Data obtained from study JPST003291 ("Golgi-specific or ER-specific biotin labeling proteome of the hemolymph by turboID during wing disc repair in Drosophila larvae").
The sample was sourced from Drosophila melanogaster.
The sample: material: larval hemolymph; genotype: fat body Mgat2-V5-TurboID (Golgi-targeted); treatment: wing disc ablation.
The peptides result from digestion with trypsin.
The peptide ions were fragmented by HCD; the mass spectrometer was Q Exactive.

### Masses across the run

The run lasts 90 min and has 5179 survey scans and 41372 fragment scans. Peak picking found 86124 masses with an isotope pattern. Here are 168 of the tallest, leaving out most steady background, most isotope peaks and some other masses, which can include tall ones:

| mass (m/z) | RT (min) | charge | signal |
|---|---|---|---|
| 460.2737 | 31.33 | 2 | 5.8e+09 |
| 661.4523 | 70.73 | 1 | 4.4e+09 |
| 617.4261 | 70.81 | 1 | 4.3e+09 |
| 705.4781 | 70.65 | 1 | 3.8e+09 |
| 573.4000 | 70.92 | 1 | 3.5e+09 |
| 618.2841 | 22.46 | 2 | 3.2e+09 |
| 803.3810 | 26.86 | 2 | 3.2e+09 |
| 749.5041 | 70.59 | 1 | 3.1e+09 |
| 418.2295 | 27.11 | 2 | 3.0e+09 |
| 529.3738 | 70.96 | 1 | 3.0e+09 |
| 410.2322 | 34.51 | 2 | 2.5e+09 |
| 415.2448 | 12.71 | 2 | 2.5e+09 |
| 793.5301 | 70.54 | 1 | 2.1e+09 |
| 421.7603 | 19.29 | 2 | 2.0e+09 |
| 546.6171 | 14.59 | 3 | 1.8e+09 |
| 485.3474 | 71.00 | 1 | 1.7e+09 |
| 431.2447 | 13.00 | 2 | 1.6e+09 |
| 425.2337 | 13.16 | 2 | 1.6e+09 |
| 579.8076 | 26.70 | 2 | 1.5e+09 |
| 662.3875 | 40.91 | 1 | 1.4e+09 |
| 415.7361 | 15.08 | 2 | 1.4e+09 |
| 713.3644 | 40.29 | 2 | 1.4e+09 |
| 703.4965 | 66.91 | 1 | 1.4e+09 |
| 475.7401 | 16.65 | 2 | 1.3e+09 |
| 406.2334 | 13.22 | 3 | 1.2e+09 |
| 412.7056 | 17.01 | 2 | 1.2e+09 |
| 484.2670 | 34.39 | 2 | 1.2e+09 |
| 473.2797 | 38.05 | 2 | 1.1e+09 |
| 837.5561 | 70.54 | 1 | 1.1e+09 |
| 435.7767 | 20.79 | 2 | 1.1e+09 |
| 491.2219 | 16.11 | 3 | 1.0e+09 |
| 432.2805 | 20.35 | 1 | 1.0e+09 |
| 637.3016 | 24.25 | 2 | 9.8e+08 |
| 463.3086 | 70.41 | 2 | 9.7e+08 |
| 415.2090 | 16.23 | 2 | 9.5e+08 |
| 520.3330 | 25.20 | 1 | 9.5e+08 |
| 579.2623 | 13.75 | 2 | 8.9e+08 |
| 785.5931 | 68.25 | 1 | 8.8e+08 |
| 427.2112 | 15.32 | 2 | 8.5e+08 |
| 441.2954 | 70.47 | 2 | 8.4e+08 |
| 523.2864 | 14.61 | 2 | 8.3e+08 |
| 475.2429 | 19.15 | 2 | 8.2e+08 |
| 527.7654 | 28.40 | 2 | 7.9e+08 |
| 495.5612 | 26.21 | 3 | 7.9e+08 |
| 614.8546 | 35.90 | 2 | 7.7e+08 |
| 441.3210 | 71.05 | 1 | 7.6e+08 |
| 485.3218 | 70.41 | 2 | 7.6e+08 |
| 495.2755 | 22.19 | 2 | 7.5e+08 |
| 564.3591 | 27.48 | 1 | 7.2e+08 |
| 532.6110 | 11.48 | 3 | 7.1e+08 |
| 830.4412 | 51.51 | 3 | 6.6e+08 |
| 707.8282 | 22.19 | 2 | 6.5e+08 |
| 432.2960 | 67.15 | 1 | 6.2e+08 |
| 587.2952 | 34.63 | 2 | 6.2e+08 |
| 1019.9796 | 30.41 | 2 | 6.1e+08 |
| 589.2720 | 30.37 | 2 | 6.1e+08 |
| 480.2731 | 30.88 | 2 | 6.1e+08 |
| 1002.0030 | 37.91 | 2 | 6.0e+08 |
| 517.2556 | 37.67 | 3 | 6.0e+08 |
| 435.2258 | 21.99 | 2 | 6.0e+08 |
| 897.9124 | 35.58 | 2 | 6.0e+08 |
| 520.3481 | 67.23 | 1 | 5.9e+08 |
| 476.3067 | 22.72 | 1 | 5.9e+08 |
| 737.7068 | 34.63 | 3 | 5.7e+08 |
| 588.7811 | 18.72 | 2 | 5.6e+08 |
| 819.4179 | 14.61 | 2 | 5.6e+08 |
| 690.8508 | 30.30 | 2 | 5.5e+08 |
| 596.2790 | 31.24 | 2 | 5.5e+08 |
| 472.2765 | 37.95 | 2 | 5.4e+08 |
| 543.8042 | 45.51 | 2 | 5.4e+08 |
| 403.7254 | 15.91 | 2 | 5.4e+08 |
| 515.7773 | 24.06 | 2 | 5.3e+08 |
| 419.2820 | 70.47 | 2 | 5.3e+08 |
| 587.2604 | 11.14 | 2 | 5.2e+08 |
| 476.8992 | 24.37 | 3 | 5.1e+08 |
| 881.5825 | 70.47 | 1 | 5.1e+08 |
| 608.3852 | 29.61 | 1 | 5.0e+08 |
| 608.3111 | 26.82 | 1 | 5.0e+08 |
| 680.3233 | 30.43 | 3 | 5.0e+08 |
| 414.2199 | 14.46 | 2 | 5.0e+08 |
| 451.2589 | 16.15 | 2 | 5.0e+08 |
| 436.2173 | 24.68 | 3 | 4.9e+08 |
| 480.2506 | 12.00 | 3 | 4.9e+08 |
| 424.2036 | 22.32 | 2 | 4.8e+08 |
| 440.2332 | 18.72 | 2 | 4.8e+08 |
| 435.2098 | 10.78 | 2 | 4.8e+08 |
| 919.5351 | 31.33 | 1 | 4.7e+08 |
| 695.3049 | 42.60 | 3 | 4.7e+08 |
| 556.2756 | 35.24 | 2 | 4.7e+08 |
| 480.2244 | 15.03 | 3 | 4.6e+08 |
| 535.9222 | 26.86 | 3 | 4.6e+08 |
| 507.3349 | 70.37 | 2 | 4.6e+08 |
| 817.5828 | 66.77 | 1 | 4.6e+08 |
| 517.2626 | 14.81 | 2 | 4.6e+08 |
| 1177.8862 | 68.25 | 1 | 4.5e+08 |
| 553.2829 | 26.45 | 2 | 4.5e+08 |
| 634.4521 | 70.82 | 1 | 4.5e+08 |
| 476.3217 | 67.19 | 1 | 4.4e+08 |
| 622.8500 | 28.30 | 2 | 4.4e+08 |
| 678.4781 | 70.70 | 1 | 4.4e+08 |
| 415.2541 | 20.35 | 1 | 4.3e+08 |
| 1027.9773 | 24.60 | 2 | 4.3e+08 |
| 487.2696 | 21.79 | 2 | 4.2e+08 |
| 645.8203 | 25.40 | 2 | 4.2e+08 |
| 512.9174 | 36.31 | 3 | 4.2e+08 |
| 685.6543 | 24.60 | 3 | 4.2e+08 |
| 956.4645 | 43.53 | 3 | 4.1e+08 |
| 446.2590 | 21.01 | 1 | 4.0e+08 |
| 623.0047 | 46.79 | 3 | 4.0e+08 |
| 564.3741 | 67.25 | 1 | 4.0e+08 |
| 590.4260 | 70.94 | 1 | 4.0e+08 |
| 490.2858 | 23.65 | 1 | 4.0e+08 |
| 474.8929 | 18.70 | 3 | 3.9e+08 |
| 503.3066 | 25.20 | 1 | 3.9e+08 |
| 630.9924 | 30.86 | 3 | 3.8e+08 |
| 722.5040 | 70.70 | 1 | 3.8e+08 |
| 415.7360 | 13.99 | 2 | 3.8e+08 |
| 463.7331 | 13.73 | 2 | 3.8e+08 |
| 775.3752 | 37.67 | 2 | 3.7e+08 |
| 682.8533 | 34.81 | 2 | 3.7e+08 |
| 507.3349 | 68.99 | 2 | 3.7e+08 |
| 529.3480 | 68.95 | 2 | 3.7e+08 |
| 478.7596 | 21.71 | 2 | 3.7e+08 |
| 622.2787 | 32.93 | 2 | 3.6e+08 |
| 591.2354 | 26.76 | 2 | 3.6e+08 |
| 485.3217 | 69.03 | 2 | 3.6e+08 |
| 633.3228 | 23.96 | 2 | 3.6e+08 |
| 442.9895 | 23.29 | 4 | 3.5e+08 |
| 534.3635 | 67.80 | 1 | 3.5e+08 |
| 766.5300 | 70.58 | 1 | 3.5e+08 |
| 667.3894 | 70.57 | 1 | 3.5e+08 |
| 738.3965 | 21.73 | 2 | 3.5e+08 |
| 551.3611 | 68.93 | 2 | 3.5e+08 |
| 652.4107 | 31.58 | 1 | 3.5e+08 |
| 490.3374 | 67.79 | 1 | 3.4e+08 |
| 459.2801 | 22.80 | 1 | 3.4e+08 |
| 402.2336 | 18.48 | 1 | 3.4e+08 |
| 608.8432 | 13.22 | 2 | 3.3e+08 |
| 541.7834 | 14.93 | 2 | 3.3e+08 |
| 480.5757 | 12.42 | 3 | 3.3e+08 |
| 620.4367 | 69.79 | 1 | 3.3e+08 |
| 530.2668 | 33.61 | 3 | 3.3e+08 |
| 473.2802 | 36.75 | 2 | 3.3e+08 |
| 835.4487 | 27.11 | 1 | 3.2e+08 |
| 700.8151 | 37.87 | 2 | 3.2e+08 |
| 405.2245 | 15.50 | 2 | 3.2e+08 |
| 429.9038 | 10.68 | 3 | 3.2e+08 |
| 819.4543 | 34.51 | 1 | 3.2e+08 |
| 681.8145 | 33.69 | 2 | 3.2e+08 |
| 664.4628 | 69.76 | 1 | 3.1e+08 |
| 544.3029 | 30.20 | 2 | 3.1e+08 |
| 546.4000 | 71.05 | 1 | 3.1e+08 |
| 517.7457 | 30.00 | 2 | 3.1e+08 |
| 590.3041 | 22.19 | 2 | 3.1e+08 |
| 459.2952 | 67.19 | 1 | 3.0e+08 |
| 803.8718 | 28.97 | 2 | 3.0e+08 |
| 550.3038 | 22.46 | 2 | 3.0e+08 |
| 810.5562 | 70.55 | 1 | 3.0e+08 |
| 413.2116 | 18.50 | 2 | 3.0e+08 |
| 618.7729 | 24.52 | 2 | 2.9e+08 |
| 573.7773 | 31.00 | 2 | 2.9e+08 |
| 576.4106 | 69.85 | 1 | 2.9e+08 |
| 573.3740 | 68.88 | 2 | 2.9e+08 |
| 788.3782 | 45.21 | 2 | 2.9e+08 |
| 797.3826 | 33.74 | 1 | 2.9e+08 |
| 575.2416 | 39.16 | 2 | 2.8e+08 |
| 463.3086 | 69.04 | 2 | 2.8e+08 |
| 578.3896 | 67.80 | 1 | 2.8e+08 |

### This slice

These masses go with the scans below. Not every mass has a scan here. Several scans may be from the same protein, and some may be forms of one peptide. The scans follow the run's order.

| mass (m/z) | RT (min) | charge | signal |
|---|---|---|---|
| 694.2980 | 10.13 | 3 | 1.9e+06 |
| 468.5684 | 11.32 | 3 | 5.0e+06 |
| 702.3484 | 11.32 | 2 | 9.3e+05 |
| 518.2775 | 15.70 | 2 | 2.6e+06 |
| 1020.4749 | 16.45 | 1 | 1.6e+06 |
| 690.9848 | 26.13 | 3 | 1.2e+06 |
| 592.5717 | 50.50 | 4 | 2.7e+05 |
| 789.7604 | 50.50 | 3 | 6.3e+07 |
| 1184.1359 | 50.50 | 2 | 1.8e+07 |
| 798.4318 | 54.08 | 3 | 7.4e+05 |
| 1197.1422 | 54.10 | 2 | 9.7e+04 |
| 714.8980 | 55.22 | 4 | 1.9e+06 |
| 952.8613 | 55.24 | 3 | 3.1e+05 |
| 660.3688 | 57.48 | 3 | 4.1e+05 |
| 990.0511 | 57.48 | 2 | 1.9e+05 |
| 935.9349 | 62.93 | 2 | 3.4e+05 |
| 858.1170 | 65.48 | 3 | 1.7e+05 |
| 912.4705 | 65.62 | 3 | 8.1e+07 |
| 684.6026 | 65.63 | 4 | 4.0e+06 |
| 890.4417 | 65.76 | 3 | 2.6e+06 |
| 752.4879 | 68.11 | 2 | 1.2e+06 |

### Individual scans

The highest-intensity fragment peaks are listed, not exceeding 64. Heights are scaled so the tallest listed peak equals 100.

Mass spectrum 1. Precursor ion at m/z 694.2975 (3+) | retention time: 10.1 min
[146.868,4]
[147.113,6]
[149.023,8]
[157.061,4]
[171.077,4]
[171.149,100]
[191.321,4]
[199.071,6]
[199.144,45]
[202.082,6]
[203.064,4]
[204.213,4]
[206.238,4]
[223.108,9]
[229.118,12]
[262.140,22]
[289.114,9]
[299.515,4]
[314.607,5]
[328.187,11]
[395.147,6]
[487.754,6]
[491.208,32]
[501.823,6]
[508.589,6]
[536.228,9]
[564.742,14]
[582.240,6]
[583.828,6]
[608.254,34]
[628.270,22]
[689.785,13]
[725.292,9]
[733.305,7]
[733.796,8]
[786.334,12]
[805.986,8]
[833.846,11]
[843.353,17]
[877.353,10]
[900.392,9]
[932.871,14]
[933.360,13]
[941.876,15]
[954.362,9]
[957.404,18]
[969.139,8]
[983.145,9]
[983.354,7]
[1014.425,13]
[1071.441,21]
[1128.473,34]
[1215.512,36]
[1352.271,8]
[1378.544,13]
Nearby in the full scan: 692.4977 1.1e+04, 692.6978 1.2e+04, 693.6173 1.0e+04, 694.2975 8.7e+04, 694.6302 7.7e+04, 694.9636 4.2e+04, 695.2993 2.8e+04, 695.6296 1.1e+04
Best match: VVESSNSYSGGGGGGGTHGGDDK (high, 99%)
Peak annotations:
y1: 147.113
a2: 171.149
b2: 199.144
SN internal: 202.082
VE internal: 229.118
y2: 262.140
SSN internal: 289.114
b3: 328.187
y5: 491.208
y13(2+): 536.228
y14(2+): 564.742
y15(2+): 608.254
y6: 628.270
y16(2+): 689.785
y17(2+): 733.305
y8: 786.334
y19(2+): 833.846
y9: 843.353
y20(2+): 877.353
y10: 900.392
y21-H2O(2+): 932.871
y21-NH3(2+): 933.360
y21(2+): 941.876
y11: 957.404
y12: 1014.425
y13: 1071.441
y14: 1128.473
y15: 1215.512
y16: 1378.544

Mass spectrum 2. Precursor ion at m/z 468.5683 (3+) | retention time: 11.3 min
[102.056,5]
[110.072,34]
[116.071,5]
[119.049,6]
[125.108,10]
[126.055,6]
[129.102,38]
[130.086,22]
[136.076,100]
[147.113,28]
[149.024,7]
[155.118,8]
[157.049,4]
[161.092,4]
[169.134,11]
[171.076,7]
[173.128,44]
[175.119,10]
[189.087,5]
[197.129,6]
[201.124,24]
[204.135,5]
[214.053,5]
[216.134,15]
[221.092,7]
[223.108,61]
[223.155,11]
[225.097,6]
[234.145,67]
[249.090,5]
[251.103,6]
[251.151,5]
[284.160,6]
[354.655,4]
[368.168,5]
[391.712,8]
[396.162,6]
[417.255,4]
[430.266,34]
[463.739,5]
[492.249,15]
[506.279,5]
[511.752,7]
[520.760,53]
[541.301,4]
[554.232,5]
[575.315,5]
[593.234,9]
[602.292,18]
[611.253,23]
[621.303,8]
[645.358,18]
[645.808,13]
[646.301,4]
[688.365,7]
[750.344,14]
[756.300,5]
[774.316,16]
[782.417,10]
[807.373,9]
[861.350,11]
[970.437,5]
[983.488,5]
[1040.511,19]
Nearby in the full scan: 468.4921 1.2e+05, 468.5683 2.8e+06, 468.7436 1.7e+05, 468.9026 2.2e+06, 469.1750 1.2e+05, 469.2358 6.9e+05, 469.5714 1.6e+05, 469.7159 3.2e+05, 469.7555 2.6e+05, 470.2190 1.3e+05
Best match: LSYGGGSHSQPVSK (high, 99%)
Peak annotations:
Imm-H: 110.072
y1-H2O: 129.102
y1-NH3: 130.086
Imm-Y: 136.076
y1: 147.113
PV-CO internal: 169.134
a2: 173.128
PV internal: 197.129
b2: 201.124
y2-H2O: 216.134
YG internal: 221.092
SY-CO internal: 223.108
SH internal: 225.097
y2: 234.145
SY internal: 251.103
PVS internal: 284.160
y7(2+): 391.712
y4: 430.266
y9(2+): 463.739
y10(2+): 492.249
y11-H2O(2+): 511.752
y11(2+): 520.760
y5-NH3: 541.301
y12(2+): 602.292
y6: 645.358
y13(2+): 645.808
y7: 782.417
y10: 983.488
y11: 1040.511

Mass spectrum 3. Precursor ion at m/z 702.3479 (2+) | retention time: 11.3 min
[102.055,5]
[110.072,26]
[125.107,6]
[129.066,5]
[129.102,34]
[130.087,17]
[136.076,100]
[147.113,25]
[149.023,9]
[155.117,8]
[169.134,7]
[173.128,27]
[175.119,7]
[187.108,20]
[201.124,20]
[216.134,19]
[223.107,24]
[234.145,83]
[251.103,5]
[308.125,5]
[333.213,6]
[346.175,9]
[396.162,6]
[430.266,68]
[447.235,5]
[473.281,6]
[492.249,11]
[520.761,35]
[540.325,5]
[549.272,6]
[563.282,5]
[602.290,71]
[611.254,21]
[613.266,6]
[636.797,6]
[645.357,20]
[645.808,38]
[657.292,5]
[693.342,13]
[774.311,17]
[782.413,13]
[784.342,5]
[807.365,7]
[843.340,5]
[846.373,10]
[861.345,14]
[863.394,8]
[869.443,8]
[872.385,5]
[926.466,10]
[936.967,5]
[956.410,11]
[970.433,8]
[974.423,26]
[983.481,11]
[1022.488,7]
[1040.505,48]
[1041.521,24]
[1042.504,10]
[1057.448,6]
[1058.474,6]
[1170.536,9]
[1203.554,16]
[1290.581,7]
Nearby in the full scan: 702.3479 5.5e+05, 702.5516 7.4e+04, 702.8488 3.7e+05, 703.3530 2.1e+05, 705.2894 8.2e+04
Same neutral mass as scan 2, in a different charge state and at about the same time. The peaks in common include scan 2's y6, y7, y10, y10(2+), y11, y11(2+), y12(2+) and y13(2+).
Best match: LSYGGGSHSQPVSK (high, 99%)
Peak annotations:
Imm-H: 110.072
y1-H2O: 129.102
y1-NH3: 130.087
Imm-Y: 136.076
y1: 147.113
a2: 173.128
VS internal: 187.108
b2: 201.124
y2-H2O: 216.134
SY-CO internal: 223.107
y2: 234.145
SY internal: 251.103
SYG internal: 308.125
y3: 333.213
b3-H2O: 346.175
y4: 430.266
y10(2+): 492.249
y11(2+): 520.761
y12(2+): 602.290
y13-H2O(2+): 636.797
y6: 645.357
y13(2+): 645.808
p-H2O(2+): 693.342
y7: 782.413
b9: 846.373
y8: 869.443
y9: 926.466
b10-H2O: 956.410
b10: 974.423
y10: 983.481
y11-H2O: 1022.488
y11: 1040.505
b12: 1170.536
y12: 1203.554

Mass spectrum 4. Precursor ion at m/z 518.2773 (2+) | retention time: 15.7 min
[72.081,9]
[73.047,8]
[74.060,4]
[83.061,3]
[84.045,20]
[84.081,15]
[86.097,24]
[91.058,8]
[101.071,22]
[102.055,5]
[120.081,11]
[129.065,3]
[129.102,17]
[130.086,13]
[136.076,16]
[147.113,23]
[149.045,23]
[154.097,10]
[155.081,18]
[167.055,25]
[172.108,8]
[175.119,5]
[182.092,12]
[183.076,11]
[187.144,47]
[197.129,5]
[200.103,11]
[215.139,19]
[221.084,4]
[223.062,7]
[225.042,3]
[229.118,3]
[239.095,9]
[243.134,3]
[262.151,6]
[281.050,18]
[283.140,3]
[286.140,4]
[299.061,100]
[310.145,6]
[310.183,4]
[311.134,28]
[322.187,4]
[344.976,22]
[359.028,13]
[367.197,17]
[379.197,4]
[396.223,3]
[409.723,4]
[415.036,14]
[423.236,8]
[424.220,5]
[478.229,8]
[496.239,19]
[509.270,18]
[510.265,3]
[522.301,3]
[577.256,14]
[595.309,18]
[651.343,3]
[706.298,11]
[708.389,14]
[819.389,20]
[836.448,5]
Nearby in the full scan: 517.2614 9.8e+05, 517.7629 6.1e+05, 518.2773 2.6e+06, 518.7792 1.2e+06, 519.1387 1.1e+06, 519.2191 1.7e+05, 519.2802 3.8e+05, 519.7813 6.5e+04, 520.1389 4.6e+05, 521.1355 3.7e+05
Best match: QAQLVEGYK (high, 99%)
Peak annotations:
Imm-V: 72.081
Imm-E-H2O: 84.045
Imm-K-NH3: 84.081
Imm-L/I: 86.097
a1: 101.071
Imm-E: 102.055
y1-H2O: 129.102
y1-NH3: 130.086
Imm-Y: 136.076
y1: 147.113
a2: 172.108
b2-H2O: 182.092
b2-NH3: 183.076
b2: 200.103
VEG internal: 286.140
b3-NH3: 311.134
y3: 367.197
y7-H2O(2+): 409.723
b4-H2O: 423.236
b4-NH3: 424.220
y4-H2O: 478.229
y4: 496.239
p-H2O(2+): 509.270
b5-H2O: 522.301
y5: 595.309
b6-H2O: 651.343
y6: 708.389
y7: 836.448

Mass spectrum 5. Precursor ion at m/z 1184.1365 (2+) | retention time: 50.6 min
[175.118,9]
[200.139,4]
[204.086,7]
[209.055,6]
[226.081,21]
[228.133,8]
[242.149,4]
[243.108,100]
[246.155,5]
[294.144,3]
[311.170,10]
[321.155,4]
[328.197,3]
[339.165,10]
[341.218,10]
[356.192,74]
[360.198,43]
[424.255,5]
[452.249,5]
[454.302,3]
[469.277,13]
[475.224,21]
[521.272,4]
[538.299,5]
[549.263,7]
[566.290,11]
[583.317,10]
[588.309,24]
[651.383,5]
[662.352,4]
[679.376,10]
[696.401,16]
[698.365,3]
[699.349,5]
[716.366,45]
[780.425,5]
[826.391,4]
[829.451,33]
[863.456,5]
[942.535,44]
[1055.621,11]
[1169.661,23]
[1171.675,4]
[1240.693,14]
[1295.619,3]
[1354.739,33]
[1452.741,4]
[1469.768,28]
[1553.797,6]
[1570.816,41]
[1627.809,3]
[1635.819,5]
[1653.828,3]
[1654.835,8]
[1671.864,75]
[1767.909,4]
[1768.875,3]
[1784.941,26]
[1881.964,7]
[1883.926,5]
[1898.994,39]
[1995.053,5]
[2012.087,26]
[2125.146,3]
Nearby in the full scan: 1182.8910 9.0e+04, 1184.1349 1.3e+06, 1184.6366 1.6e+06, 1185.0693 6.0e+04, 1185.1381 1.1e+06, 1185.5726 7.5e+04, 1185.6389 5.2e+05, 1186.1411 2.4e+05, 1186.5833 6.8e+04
Best match: NQILNLTTDNANILLQIDNAR (high, 99%)
Peak annotations:
y1: 175.118
LN-CO internal: 200.139
b2-NH3: 226.081
LN internal: 228.133
QI internal: 242.149
b2: 243.108
y2: 246.155
a3: 328.197
b3-NH3: 339.165
ILN internal: 341.218
b3: 356.192
y3: 360.198
b4-NH3: 452.249
ILNL internal: 454.302
b4: 469.277
y4: 475.224
b5-NH3: 566.290
b5: 583.317
y5: 588.309
b6-NH3: 679.376
b6: 696.401
y6: 716.366
b7-NH3: 780.425
y7: 829.451
y8: 942.535
y9: 1055.621
y10: 1169.661
y11: 1240.693
b12-NH3: 1295.619
y12: 1354.739
y13-NH3: 1452.741
y13: 1469.768
y14-NH3: 1553.797
y14: 1570.816
y15-NH3: 1654.835
y15: 1671.864
y16-NH3: 1767.909
y16: 1784.941
y17-NH3: 1881.964
y17: 1898.994
y18-NH3: 1995.053
y18: 2012.087
y19: 2125.146

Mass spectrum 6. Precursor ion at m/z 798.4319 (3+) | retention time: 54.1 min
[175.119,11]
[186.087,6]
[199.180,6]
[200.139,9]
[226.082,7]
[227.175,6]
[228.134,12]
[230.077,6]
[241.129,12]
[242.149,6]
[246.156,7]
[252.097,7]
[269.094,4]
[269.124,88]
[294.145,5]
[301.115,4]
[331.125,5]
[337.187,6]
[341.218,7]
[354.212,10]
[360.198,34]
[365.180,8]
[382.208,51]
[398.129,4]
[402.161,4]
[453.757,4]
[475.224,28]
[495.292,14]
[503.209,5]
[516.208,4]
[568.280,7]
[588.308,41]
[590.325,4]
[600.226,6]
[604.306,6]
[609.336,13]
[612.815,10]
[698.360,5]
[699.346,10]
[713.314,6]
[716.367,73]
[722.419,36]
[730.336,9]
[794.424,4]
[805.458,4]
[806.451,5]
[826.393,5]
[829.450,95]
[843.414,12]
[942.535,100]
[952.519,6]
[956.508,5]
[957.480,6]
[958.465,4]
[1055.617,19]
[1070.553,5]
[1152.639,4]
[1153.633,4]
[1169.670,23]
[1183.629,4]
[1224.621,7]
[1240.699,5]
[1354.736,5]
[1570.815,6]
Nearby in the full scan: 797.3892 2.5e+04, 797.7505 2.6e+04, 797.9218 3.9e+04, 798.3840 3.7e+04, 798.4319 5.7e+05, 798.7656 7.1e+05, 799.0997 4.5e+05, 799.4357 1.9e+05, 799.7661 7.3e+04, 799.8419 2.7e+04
Relative to scan 5, the neutral mass is about 26.02 Da heavier. Recurring here: scan 5's y6, y7, y8, y9, y10, y11, y12 and y14. Shifted by that mass: scan 5's b2 to 269.124, b3 to 382.208, b4 to 495.292, b5 to 609.336, b6 to 722.419.
Best match: (+26)-NQILNLTTDNANILLQIDNAR (fairly high, 90%)
Peak annotations:
y1: 175.119
NA internal: 186.087
IL-CO internal: 199.180
LN-CO internal: 200.139
IL internal: 227.175
LN internal: 228.134
DN internal: 230.077
a2: 241.129
QI internal: 242.149
y2: 246.156
b2-NH3: 252.097
b2: 269.124
DNA internal: 301.115
TDN internal: 331.125
ILN internal: 341.218
a3: 354.212
y3: 360.198
b3-NH3: 365.180
b3: 382.208
TDNA internal: 402.161
y4: 475.224
b4: 495.292
y5: 588.308
b5: 609.336
y6-H2O: 698.360
y6-NH3: 699.346
y6: 716.367
b6: 722.419
b7-H2O: 805.458
y7: 829.450
y8: 942.535
y9: 1055.617
y10-NH3: 1152.639
y10-NH3+i: 1153.633
y10: 1169.670
b11: 1224.621
y11: 1240.699
y12: 1354.736
y14: 1570.815

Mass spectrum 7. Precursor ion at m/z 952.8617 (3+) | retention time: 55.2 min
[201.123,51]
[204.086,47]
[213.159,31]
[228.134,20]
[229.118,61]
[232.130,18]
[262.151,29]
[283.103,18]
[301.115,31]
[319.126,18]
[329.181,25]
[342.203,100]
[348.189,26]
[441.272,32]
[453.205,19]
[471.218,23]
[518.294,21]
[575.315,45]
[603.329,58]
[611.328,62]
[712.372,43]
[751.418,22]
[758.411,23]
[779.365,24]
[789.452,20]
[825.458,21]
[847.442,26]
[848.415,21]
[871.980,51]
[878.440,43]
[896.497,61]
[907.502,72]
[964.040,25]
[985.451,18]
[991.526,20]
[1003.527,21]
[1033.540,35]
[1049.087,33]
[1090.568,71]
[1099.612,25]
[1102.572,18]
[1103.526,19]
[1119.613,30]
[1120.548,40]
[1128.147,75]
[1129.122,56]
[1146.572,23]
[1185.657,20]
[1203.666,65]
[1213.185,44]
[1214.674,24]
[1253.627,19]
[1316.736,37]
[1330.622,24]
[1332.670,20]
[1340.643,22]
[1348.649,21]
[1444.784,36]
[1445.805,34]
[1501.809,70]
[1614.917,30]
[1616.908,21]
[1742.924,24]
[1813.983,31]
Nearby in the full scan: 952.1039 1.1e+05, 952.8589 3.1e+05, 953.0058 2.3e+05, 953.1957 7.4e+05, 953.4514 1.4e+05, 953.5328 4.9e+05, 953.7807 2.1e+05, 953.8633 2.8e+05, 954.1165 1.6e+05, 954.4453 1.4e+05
Best match: SSSGLGLGTGLIAGALGGAILGHALTPTHTR (high, 99%)
Peak annotations:
GLG internal: 228.134
b4-H2O: 301.115
b4: 319.126
GLGT internal: 329.181
b6-H2O: 471.218
y5: 611.328
y6: 712.372
y15(2+): 751.418
y7: 825.458
y18(2+): 871.980
y8: 896.497
y19(2+): 907.502
y20(2+): 964.040
y9: 1033.540
y22(2+): 1049.087
y10: 1090.568
y23(2+): 1099.612
y24-NH3(2+): 1119.613
y24(2+): 1128.147
y11-H2O: 1185.657
y11: 1203.666
y26(2+): 1213.185
y12: 1316.736
y14: 1444.784
y15: 1501.809
y16: 1614.917
y19: 1813.983

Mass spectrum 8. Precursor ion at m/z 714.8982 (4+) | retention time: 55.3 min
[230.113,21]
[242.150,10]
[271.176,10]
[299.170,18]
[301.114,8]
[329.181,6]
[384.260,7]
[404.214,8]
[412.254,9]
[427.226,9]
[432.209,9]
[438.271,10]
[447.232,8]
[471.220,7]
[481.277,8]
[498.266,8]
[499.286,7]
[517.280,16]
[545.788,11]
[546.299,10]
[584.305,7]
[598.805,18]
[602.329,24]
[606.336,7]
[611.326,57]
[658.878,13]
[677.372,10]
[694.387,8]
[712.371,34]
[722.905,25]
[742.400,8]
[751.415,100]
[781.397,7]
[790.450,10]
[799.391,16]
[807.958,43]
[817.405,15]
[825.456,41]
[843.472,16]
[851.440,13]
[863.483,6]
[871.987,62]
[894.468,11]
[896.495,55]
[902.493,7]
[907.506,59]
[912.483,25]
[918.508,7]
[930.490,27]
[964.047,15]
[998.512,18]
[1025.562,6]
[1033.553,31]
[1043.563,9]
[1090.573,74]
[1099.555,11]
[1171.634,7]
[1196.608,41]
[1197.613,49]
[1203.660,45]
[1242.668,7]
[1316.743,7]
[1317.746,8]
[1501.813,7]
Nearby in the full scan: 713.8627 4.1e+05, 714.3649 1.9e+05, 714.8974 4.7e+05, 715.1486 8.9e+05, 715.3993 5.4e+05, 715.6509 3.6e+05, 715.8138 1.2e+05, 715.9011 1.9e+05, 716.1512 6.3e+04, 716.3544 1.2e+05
Same neutral mass as scan 7, at another charge and at about the same time. Shared peaks include that scan's y10, y11, y12, y15, y15(2+), y18(2+), y19(2+) and y20(2+).
Best match: SSSGLGLGTGLIAGALGGAILGHALTPTHTR (high, 99%)
Peak annotations:
IAG internal: 242.150
GALG internal: 299.170
b4-H2O: 301.114
GLGT internal: 329.181
a5: 404.214
b5: 432.209
b6-H2O: 471.220
y9(2+): 517.280
y10(2+): 545.788
b7-H2O: 584.305
y11(2+): 602.329
y5: 611.326
y12(2+): 658.878
y13(2+): 694.387
y6: 712.371
y14(2+): 722.905
y15(2+): 751.415
b10-H2O: 799.391
y16(2+): 807.958
b10: 817.405
y7: 825.456
y17(2+): 843.472
y18(2+): 871.987
y8: 896.495
a11: 902.493
y19(2+): 907.506
b11-H2O: 912.483
b11: 930.490
y20(2+): 964.047
b12-H2O: 1025.562
y9: 1033.553
b12: 1043.563
y10: 1090.573
b14: 1171.634
y11: 1203.660
b15: 1242.668
y12: 1316.743
y12+i: 1317.746
y15: 1501.813
Probable second peptide in the scan: TQPTFGFTVNWK (2+), giving b2 230.113, y3 447.232, y4 546.299, y7 851.440, y8 998.512, y9 1099.555, y10 1196.608

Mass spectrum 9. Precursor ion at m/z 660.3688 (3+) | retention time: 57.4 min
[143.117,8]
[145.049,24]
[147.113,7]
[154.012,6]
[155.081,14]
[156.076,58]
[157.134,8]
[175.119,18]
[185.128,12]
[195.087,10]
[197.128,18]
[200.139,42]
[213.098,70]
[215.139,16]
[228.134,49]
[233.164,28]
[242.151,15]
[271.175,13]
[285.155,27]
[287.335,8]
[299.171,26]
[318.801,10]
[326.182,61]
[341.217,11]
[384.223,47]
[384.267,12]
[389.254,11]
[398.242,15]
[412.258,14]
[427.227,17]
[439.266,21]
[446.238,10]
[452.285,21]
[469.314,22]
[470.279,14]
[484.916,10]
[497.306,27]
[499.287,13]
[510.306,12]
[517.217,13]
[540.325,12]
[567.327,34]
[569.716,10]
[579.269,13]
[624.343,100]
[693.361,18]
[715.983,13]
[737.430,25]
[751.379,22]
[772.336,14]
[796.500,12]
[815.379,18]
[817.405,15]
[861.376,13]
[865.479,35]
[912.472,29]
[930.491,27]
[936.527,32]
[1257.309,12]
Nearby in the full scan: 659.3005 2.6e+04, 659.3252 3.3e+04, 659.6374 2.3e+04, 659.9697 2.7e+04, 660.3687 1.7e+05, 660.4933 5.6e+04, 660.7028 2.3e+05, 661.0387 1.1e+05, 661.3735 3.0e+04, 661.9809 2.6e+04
Against scan 7, the neutral mass is about 877.48 Da lighter. Shifted by that mass: that scan's y11 to 326.182 (y3 here), y12 to 439.266 (y4 here), y15 to 624.343 (y7 here), y16 to 737.430 (y8 here).
Best match: SSSGLGLGTGLIAGALGGAILGH (high, 99%)
Peak annotations:
y1: 156.076
IA-CO internal: 157.134
IA internal: 185.128
y2-H2O: 195.087
y2: 213.098
GLG internal: 228.134
IAG internal: 242.151
GALG internal: 299.171
y3: 326.182
GLGL internal: 341.217
y4: 439.266
y5: 510.306
y6: 567.327
y7: 624.343
y8: 737.430
b10: 817.405
y10: 865.479
b11-H2O: 912.472
b11: 930.491
y11: 936.527

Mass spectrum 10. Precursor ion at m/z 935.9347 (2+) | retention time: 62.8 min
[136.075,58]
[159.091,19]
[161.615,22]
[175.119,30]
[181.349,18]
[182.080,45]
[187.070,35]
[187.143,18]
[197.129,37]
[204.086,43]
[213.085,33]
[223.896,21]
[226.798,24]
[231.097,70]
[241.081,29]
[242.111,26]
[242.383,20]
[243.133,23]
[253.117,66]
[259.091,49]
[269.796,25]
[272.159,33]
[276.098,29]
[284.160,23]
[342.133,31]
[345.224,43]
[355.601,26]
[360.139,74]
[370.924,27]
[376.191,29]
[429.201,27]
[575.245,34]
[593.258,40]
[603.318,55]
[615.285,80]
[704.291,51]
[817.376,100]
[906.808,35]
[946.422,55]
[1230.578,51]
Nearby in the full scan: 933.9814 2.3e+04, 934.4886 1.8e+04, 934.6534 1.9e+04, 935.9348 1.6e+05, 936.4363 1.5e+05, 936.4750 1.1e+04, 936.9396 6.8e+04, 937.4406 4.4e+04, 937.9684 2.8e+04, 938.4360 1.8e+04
Best match: ADLEM(ox)QIESLTEELAY (fairly high, 90%)
Peak annotations:
Imm-Y: 136.075
y1: 182.080
b2: 187.070
y2: 253.117
a3: 272.159
TEE internal: 360.139
b4: 429.201
b6: 704.291
b7: 817.376
b8: 946.422
b11-NH3: 1230.578

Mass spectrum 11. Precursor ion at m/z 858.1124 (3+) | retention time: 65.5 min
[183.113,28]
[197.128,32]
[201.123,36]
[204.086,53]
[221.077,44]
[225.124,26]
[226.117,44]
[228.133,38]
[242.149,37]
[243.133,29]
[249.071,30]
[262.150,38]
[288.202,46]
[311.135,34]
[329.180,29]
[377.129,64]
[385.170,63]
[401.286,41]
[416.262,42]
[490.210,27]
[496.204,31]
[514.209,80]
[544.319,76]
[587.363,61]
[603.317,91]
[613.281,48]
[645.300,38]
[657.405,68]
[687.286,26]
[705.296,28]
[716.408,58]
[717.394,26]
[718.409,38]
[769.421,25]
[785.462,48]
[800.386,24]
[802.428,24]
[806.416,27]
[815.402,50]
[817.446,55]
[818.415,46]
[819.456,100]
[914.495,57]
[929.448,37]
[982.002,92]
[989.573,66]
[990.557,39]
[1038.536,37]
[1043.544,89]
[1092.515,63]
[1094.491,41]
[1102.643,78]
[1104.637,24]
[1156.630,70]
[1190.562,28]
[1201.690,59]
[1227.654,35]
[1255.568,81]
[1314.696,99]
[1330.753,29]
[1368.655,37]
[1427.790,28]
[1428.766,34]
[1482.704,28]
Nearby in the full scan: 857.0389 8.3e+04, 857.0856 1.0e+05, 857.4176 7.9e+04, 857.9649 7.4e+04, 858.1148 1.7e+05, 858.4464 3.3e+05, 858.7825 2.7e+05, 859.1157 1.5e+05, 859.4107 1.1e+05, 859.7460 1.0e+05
Best match: C[+45.9877]VQLSQIQAQISALEEQLQQIR (fairly high, 90%)
Peak annotations:
a2: 221.077
b2: 249.071
y2: 288.202
QLS internal: 329.180
b3: 377.129
y3: 416.262
b4: 490.210
y4: 544.319
y5: 657.405
b6-H2O: 687.286
b6: 705.296
y13-H2O(2+): 769.421
y6: 785.462
b7-H2O: 800.386
y7: 914.495
y8: 1043.544
y9: 1156.630
y10: 1227.654
y11: 1314.696
y12: 1427.790

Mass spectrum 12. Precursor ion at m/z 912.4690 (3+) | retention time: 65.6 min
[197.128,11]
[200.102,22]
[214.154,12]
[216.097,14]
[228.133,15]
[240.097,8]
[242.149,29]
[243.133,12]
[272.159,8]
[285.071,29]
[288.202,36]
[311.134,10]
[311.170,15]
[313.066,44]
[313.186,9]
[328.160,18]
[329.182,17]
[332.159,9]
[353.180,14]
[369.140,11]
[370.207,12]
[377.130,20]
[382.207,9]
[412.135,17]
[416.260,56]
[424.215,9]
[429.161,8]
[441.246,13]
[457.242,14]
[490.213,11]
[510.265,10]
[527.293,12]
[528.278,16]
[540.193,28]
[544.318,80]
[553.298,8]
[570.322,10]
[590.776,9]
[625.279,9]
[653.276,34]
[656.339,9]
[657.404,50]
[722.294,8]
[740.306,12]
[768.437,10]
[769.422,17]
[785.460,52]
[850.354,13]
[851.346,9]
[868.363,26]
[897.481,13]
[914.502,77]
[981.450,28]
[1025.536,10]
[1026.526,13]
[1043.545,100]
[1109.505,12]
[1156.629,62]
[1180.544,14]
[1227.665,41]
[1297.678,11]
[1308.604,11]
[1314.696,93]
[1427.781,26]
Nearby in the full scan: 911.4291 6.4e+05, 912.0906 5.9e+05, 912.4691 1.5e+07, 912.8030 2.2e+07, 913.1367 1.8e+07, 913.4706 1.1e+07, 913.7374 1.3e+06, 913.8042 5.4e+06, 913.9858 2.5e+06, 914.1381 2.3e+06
Relative to scan 11, this peptide measures about 163.07 Da heavier. Recurring here: that scan's y5, y6, y7, y8, y9, y10, y11 and y12. Moved by the same mass: that scan's b2 to 412.135 (b3 here), b3 to 540.193 (b4 here), b4 to 653.276 (b5 here), b6 to 868.363 (b7 here).
Best match: YC[+45.9877]VQLSQIQAQISALEEQLQQIR (fairly high, 90%)
Peak annotations:
QA internal: 200.102
QL-CO internal: 214.154
SQ internal: 216.097
VQ internal: 228.133
QL internal: 242.149
LE internal: 243.133
ISA internal: 272.159
a2: 285.071
y2: 288.202
QLS-H2O internal: 311.170
b2: 313.066
IQA internal: 313.186
QAQ internal: 328.160
QLS internal: 329.182
QIQ internal: 370.207
C[+45.9877]VQ internal: 377.130
b3: 412.135
y3: 416.260
QIQA internal: 441.246
QLSQ internal: 457.242
C[+45.9877]VQL internal: 490.213
y4-NH3: 527.293
b4: 540.193
y4: 544.318
a5: 625.279
b5: 653.276
y5: 657.404
b6-H2O: 722.294
b6: 740.306
y6-NH3: 768.437
y13-H2O(2+): 769.422
y6: 785.460
b7-H2O: 850.354
b7-NH3: 851.346
b7: 868.363
y7-NH3: 897.481
y7: 914.502
b8: 981.450
y8-H2O: 1025.536
y8-NH3: 1026.526
y8: 1043.545
b9: 1109.505
y9: 1156.629
b10: 1180.544
y10: 1227.665
y11-NH3: 1297.678
b11: 1308.604
y11: 1314.696
y12: 1427.781

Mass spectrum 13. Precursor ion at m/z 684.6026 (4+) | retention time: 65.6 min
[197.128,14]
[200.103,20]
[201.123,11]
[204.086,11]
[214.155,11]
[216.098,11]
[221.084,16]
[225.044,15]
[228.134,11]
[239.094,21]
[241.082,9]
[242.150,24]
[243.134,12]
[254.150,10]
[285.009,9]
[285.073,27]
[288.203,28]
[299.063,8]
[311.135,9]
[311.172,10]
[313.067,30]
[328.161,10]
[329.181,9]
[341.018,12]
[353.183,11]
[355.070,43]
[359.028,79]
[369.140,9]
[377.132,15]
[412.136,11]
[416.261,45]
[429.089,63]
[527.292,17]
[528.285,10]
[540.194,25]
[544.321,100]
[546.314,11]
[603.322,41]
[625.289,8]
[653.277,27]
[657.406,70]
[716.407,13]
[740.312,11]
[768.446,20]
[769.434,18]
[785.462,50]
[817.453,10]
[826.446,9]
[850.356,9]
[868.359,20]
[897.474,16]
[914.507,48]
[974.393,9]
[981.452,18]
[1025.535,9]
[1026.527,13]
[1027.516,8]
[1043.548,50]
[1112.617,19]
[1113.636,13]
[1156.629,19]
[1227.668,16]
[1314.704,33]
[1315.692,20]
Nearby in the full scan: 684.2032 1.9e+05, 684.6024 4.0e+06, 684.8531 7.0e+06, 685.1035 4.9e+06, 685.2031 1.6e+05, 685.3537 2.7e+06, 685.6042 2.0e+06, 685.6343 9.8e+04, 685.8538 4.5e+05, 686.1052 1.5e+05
The same neutral mass as scan 12, at another charge and at about the same time. Shared peaks include that scan's y4, y5, y6, y7, y8, y9, y10 and y11.
Best match: YC[+45.9877]VQLSQIQAQISALEEQLQQIR (fairly high, 90%)
Peak annotations:
QA internal: 200.103
LS internal: 201.123
QL-CO internal: 214.155
SQ internal: 216.098
VQ internal: 228.134
QL internal: 242.150
LE internal: 243.134
a2: 285.073
y2: 288.203
QLS-H2O internal: 311.172
b2: 313.067
QAQ internal: 328.161
QLS internal: 329.181
C[+45.9877]VQ internal: 377.132
b3: 412.136
y3: 416.261
y4-NH3: 527.292
b4: 540.194
y4: 544.321
b5: 653.277
y5: 657.406
b6: 740.312
y6: 785.462
b7-H2O: 850.356
y7-NH3: 897.474
y7: 914.507
b8: 981.452
y8-H2O: 1025.535
y8-NH3: 1026.527
y8: 1043.548
y9: 1156.629
y10: 1227.668
y11: 1314.704

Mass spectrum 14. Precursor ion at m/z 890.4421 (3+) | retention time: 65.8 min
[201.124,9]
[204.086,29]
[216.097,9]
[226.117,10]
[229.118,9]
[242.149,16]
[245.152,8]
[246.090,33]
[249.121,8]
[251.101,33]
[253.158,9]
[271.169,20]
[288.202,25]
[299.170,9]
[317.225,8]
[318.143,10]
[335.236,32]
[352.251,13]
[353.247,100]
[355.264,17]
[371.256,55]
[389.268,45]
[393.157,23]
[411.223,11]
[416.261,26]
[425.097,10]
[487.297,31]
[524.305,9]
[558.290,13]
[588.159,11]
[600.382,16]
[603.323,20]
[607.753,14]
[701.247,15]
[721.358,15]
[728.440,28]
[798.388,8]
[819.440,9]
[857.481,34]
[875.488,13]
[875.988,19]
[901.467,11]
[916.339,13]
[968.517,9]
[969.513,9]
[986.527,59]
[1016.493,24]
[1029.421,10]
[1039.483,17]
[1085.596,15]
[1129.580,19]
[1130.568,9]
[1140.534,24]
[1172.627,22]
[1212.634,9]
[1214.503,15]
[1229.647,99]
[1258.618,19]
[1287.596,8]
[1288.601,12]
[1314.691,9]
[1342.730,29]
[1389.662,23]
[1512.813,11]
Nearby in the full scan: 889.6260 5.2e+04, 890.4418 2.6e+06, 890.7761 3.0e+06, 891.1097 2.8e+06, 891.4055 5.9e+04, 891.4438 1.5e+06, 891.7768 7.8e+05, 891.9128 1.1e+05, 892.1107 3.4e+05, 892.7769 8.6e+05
Best match: YC[+45.9877]M[+15.9949]QLSQIQGLIGSVEEQLAQLR (fairly high, 90%)
Peak annotations:
y2: 288.202
IQG internal: 299.170
y3: 416.261
C[+45.9877]M[+15.9949]Q internal: 425.097
y4: 487.297
b4: 588.159
y5: 600.382
b5: 701.247
y6: 728.440
y7: 857.481
b7: 916.339
y8-H2O: 968.517
y8-H2O+i: 969.513
y8: 986.527
b8: 1029.421
y9: 1085.596
y10: 1172.627
y11-NH3: 1212.634
b10: 1214.503
y11: 1229.647
y12: 1342.730
Probable second peptide in the scan: MNFMEIDEFTYTLK (2+), giving b2 246.090, b3 393.157, y4 524.305, y7 901.467, y8 1016.493, y9 1129.580, y10 1258.618, y11 1389.662

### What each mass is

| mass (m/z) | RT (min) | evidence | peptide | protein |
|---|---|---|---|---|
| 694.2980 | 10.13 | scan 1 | VVESSNSYSGGGGGGGTHGGDDK | BcDNA.GH07269 (Q9VKG4) |
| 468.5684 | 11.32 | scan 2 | LSYGGGSHSQPVSK | BcDNA.GH07269 (Q9VKG4) |
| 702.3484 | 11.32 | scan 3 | LSYGGGSHSQPVSK | BcDNA.GH07269 (Q9VKG4) |
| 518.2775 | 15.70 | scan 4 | QAQLVEGYK | PGRP-SD |
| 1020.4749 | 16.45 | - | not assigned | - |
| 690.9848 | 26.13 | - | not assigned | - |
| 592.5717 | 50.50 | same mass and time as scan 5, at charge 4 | NQILNLTTDNANILLQIDNAR | KRT10 of Homo sapiens (or a close relative), a contaminant |
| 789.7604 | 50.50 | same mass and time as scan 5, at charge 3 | NQILNLTTDNANILLQIDNAR | KRT10 of Homo sapiens (or a close relative), a contaminant |
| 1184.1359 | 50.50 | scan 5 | NQILNLTTDNANILLQIDNAR | KRT10 of Homo sapiens (or a close relative), a contaminant |
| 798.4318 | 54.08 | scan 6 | (+26)-NQILNLTTDNANILLQIDNAR | KRT10 of Homo sapiens (or a close relative), a contaminant |
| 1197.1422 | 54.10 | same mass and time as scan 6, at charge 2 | (+26)-NQILNLTTDNANILLQIDNAR | KRT10 of Homo sapiens (or a close relative), a contaminant |
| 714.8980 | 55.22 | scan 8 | SSSGLGLGTGLIAGALGGAILGHALTPTHTR | BcDNA.GH07269 (Q9VKG4) |
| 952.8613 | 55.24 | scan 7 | SSSGLGLGTGLIAGALGGAILGHALTPTHTR | BcDNA.GH07269 (Q9VKG4) |
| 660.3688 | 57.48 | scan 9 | SSSGLGLGTGLIAGALGGAILGH | BcDNA.GH07269 (Q9VKG4) |
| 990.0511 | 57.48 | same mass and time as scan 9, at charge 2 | SSSGLGLGTGLIAGALGGAILGH | BcDNA.GH07269 (Q9VKG4) |
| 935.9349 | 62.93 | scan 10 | ADLEM(ox)QIESLTEELAY | KRT10 of Homo sapiens (or a close relative), a contaminant |
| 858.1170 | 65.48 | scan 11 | C[+45.9877]VQLSQIQAQISALEEQLQQIR | KRT10 of Homo sapiens (or a close relative), a contaminant |
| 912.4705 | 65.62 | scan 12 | YC[+45.9877]VQLSQIQAQISALEEQLQQIR | KRT10 of Homo sapiens (or a close relative), a contaminant |
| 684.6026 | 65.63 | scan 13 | YC[+45.9877]VQLSQIQAQISALEEQLQQIR | KRT10 of Homo sapiens (or a close relative), a contaminant |
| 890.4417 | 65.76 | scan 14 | YC[+45.9877]M[+15.9949]QLSQIQGLIGSVEEQLAQLR | KRT16 of Homo sapiens (or a close relative), a contaminant |
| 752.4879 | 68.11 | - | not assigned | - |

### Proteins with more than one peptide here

- Scans 1, 2, 3, 7, 8 and 9: 4 peptides of BcDNA.GH07269 (Dmel\CG31705, Q9VKG4). These scans cover residues 76-89 and 360-413 of its 682 residues.
- Scans 5, 6, 10, 11, 12 and 13: 4 peptides of Keratin, type I cytoskeletal 10 (KRT10, P13645, Homo sapiens), a common contaminant. These scans cover residues 208-228, 267-282 and 400-422 of its 584 residues.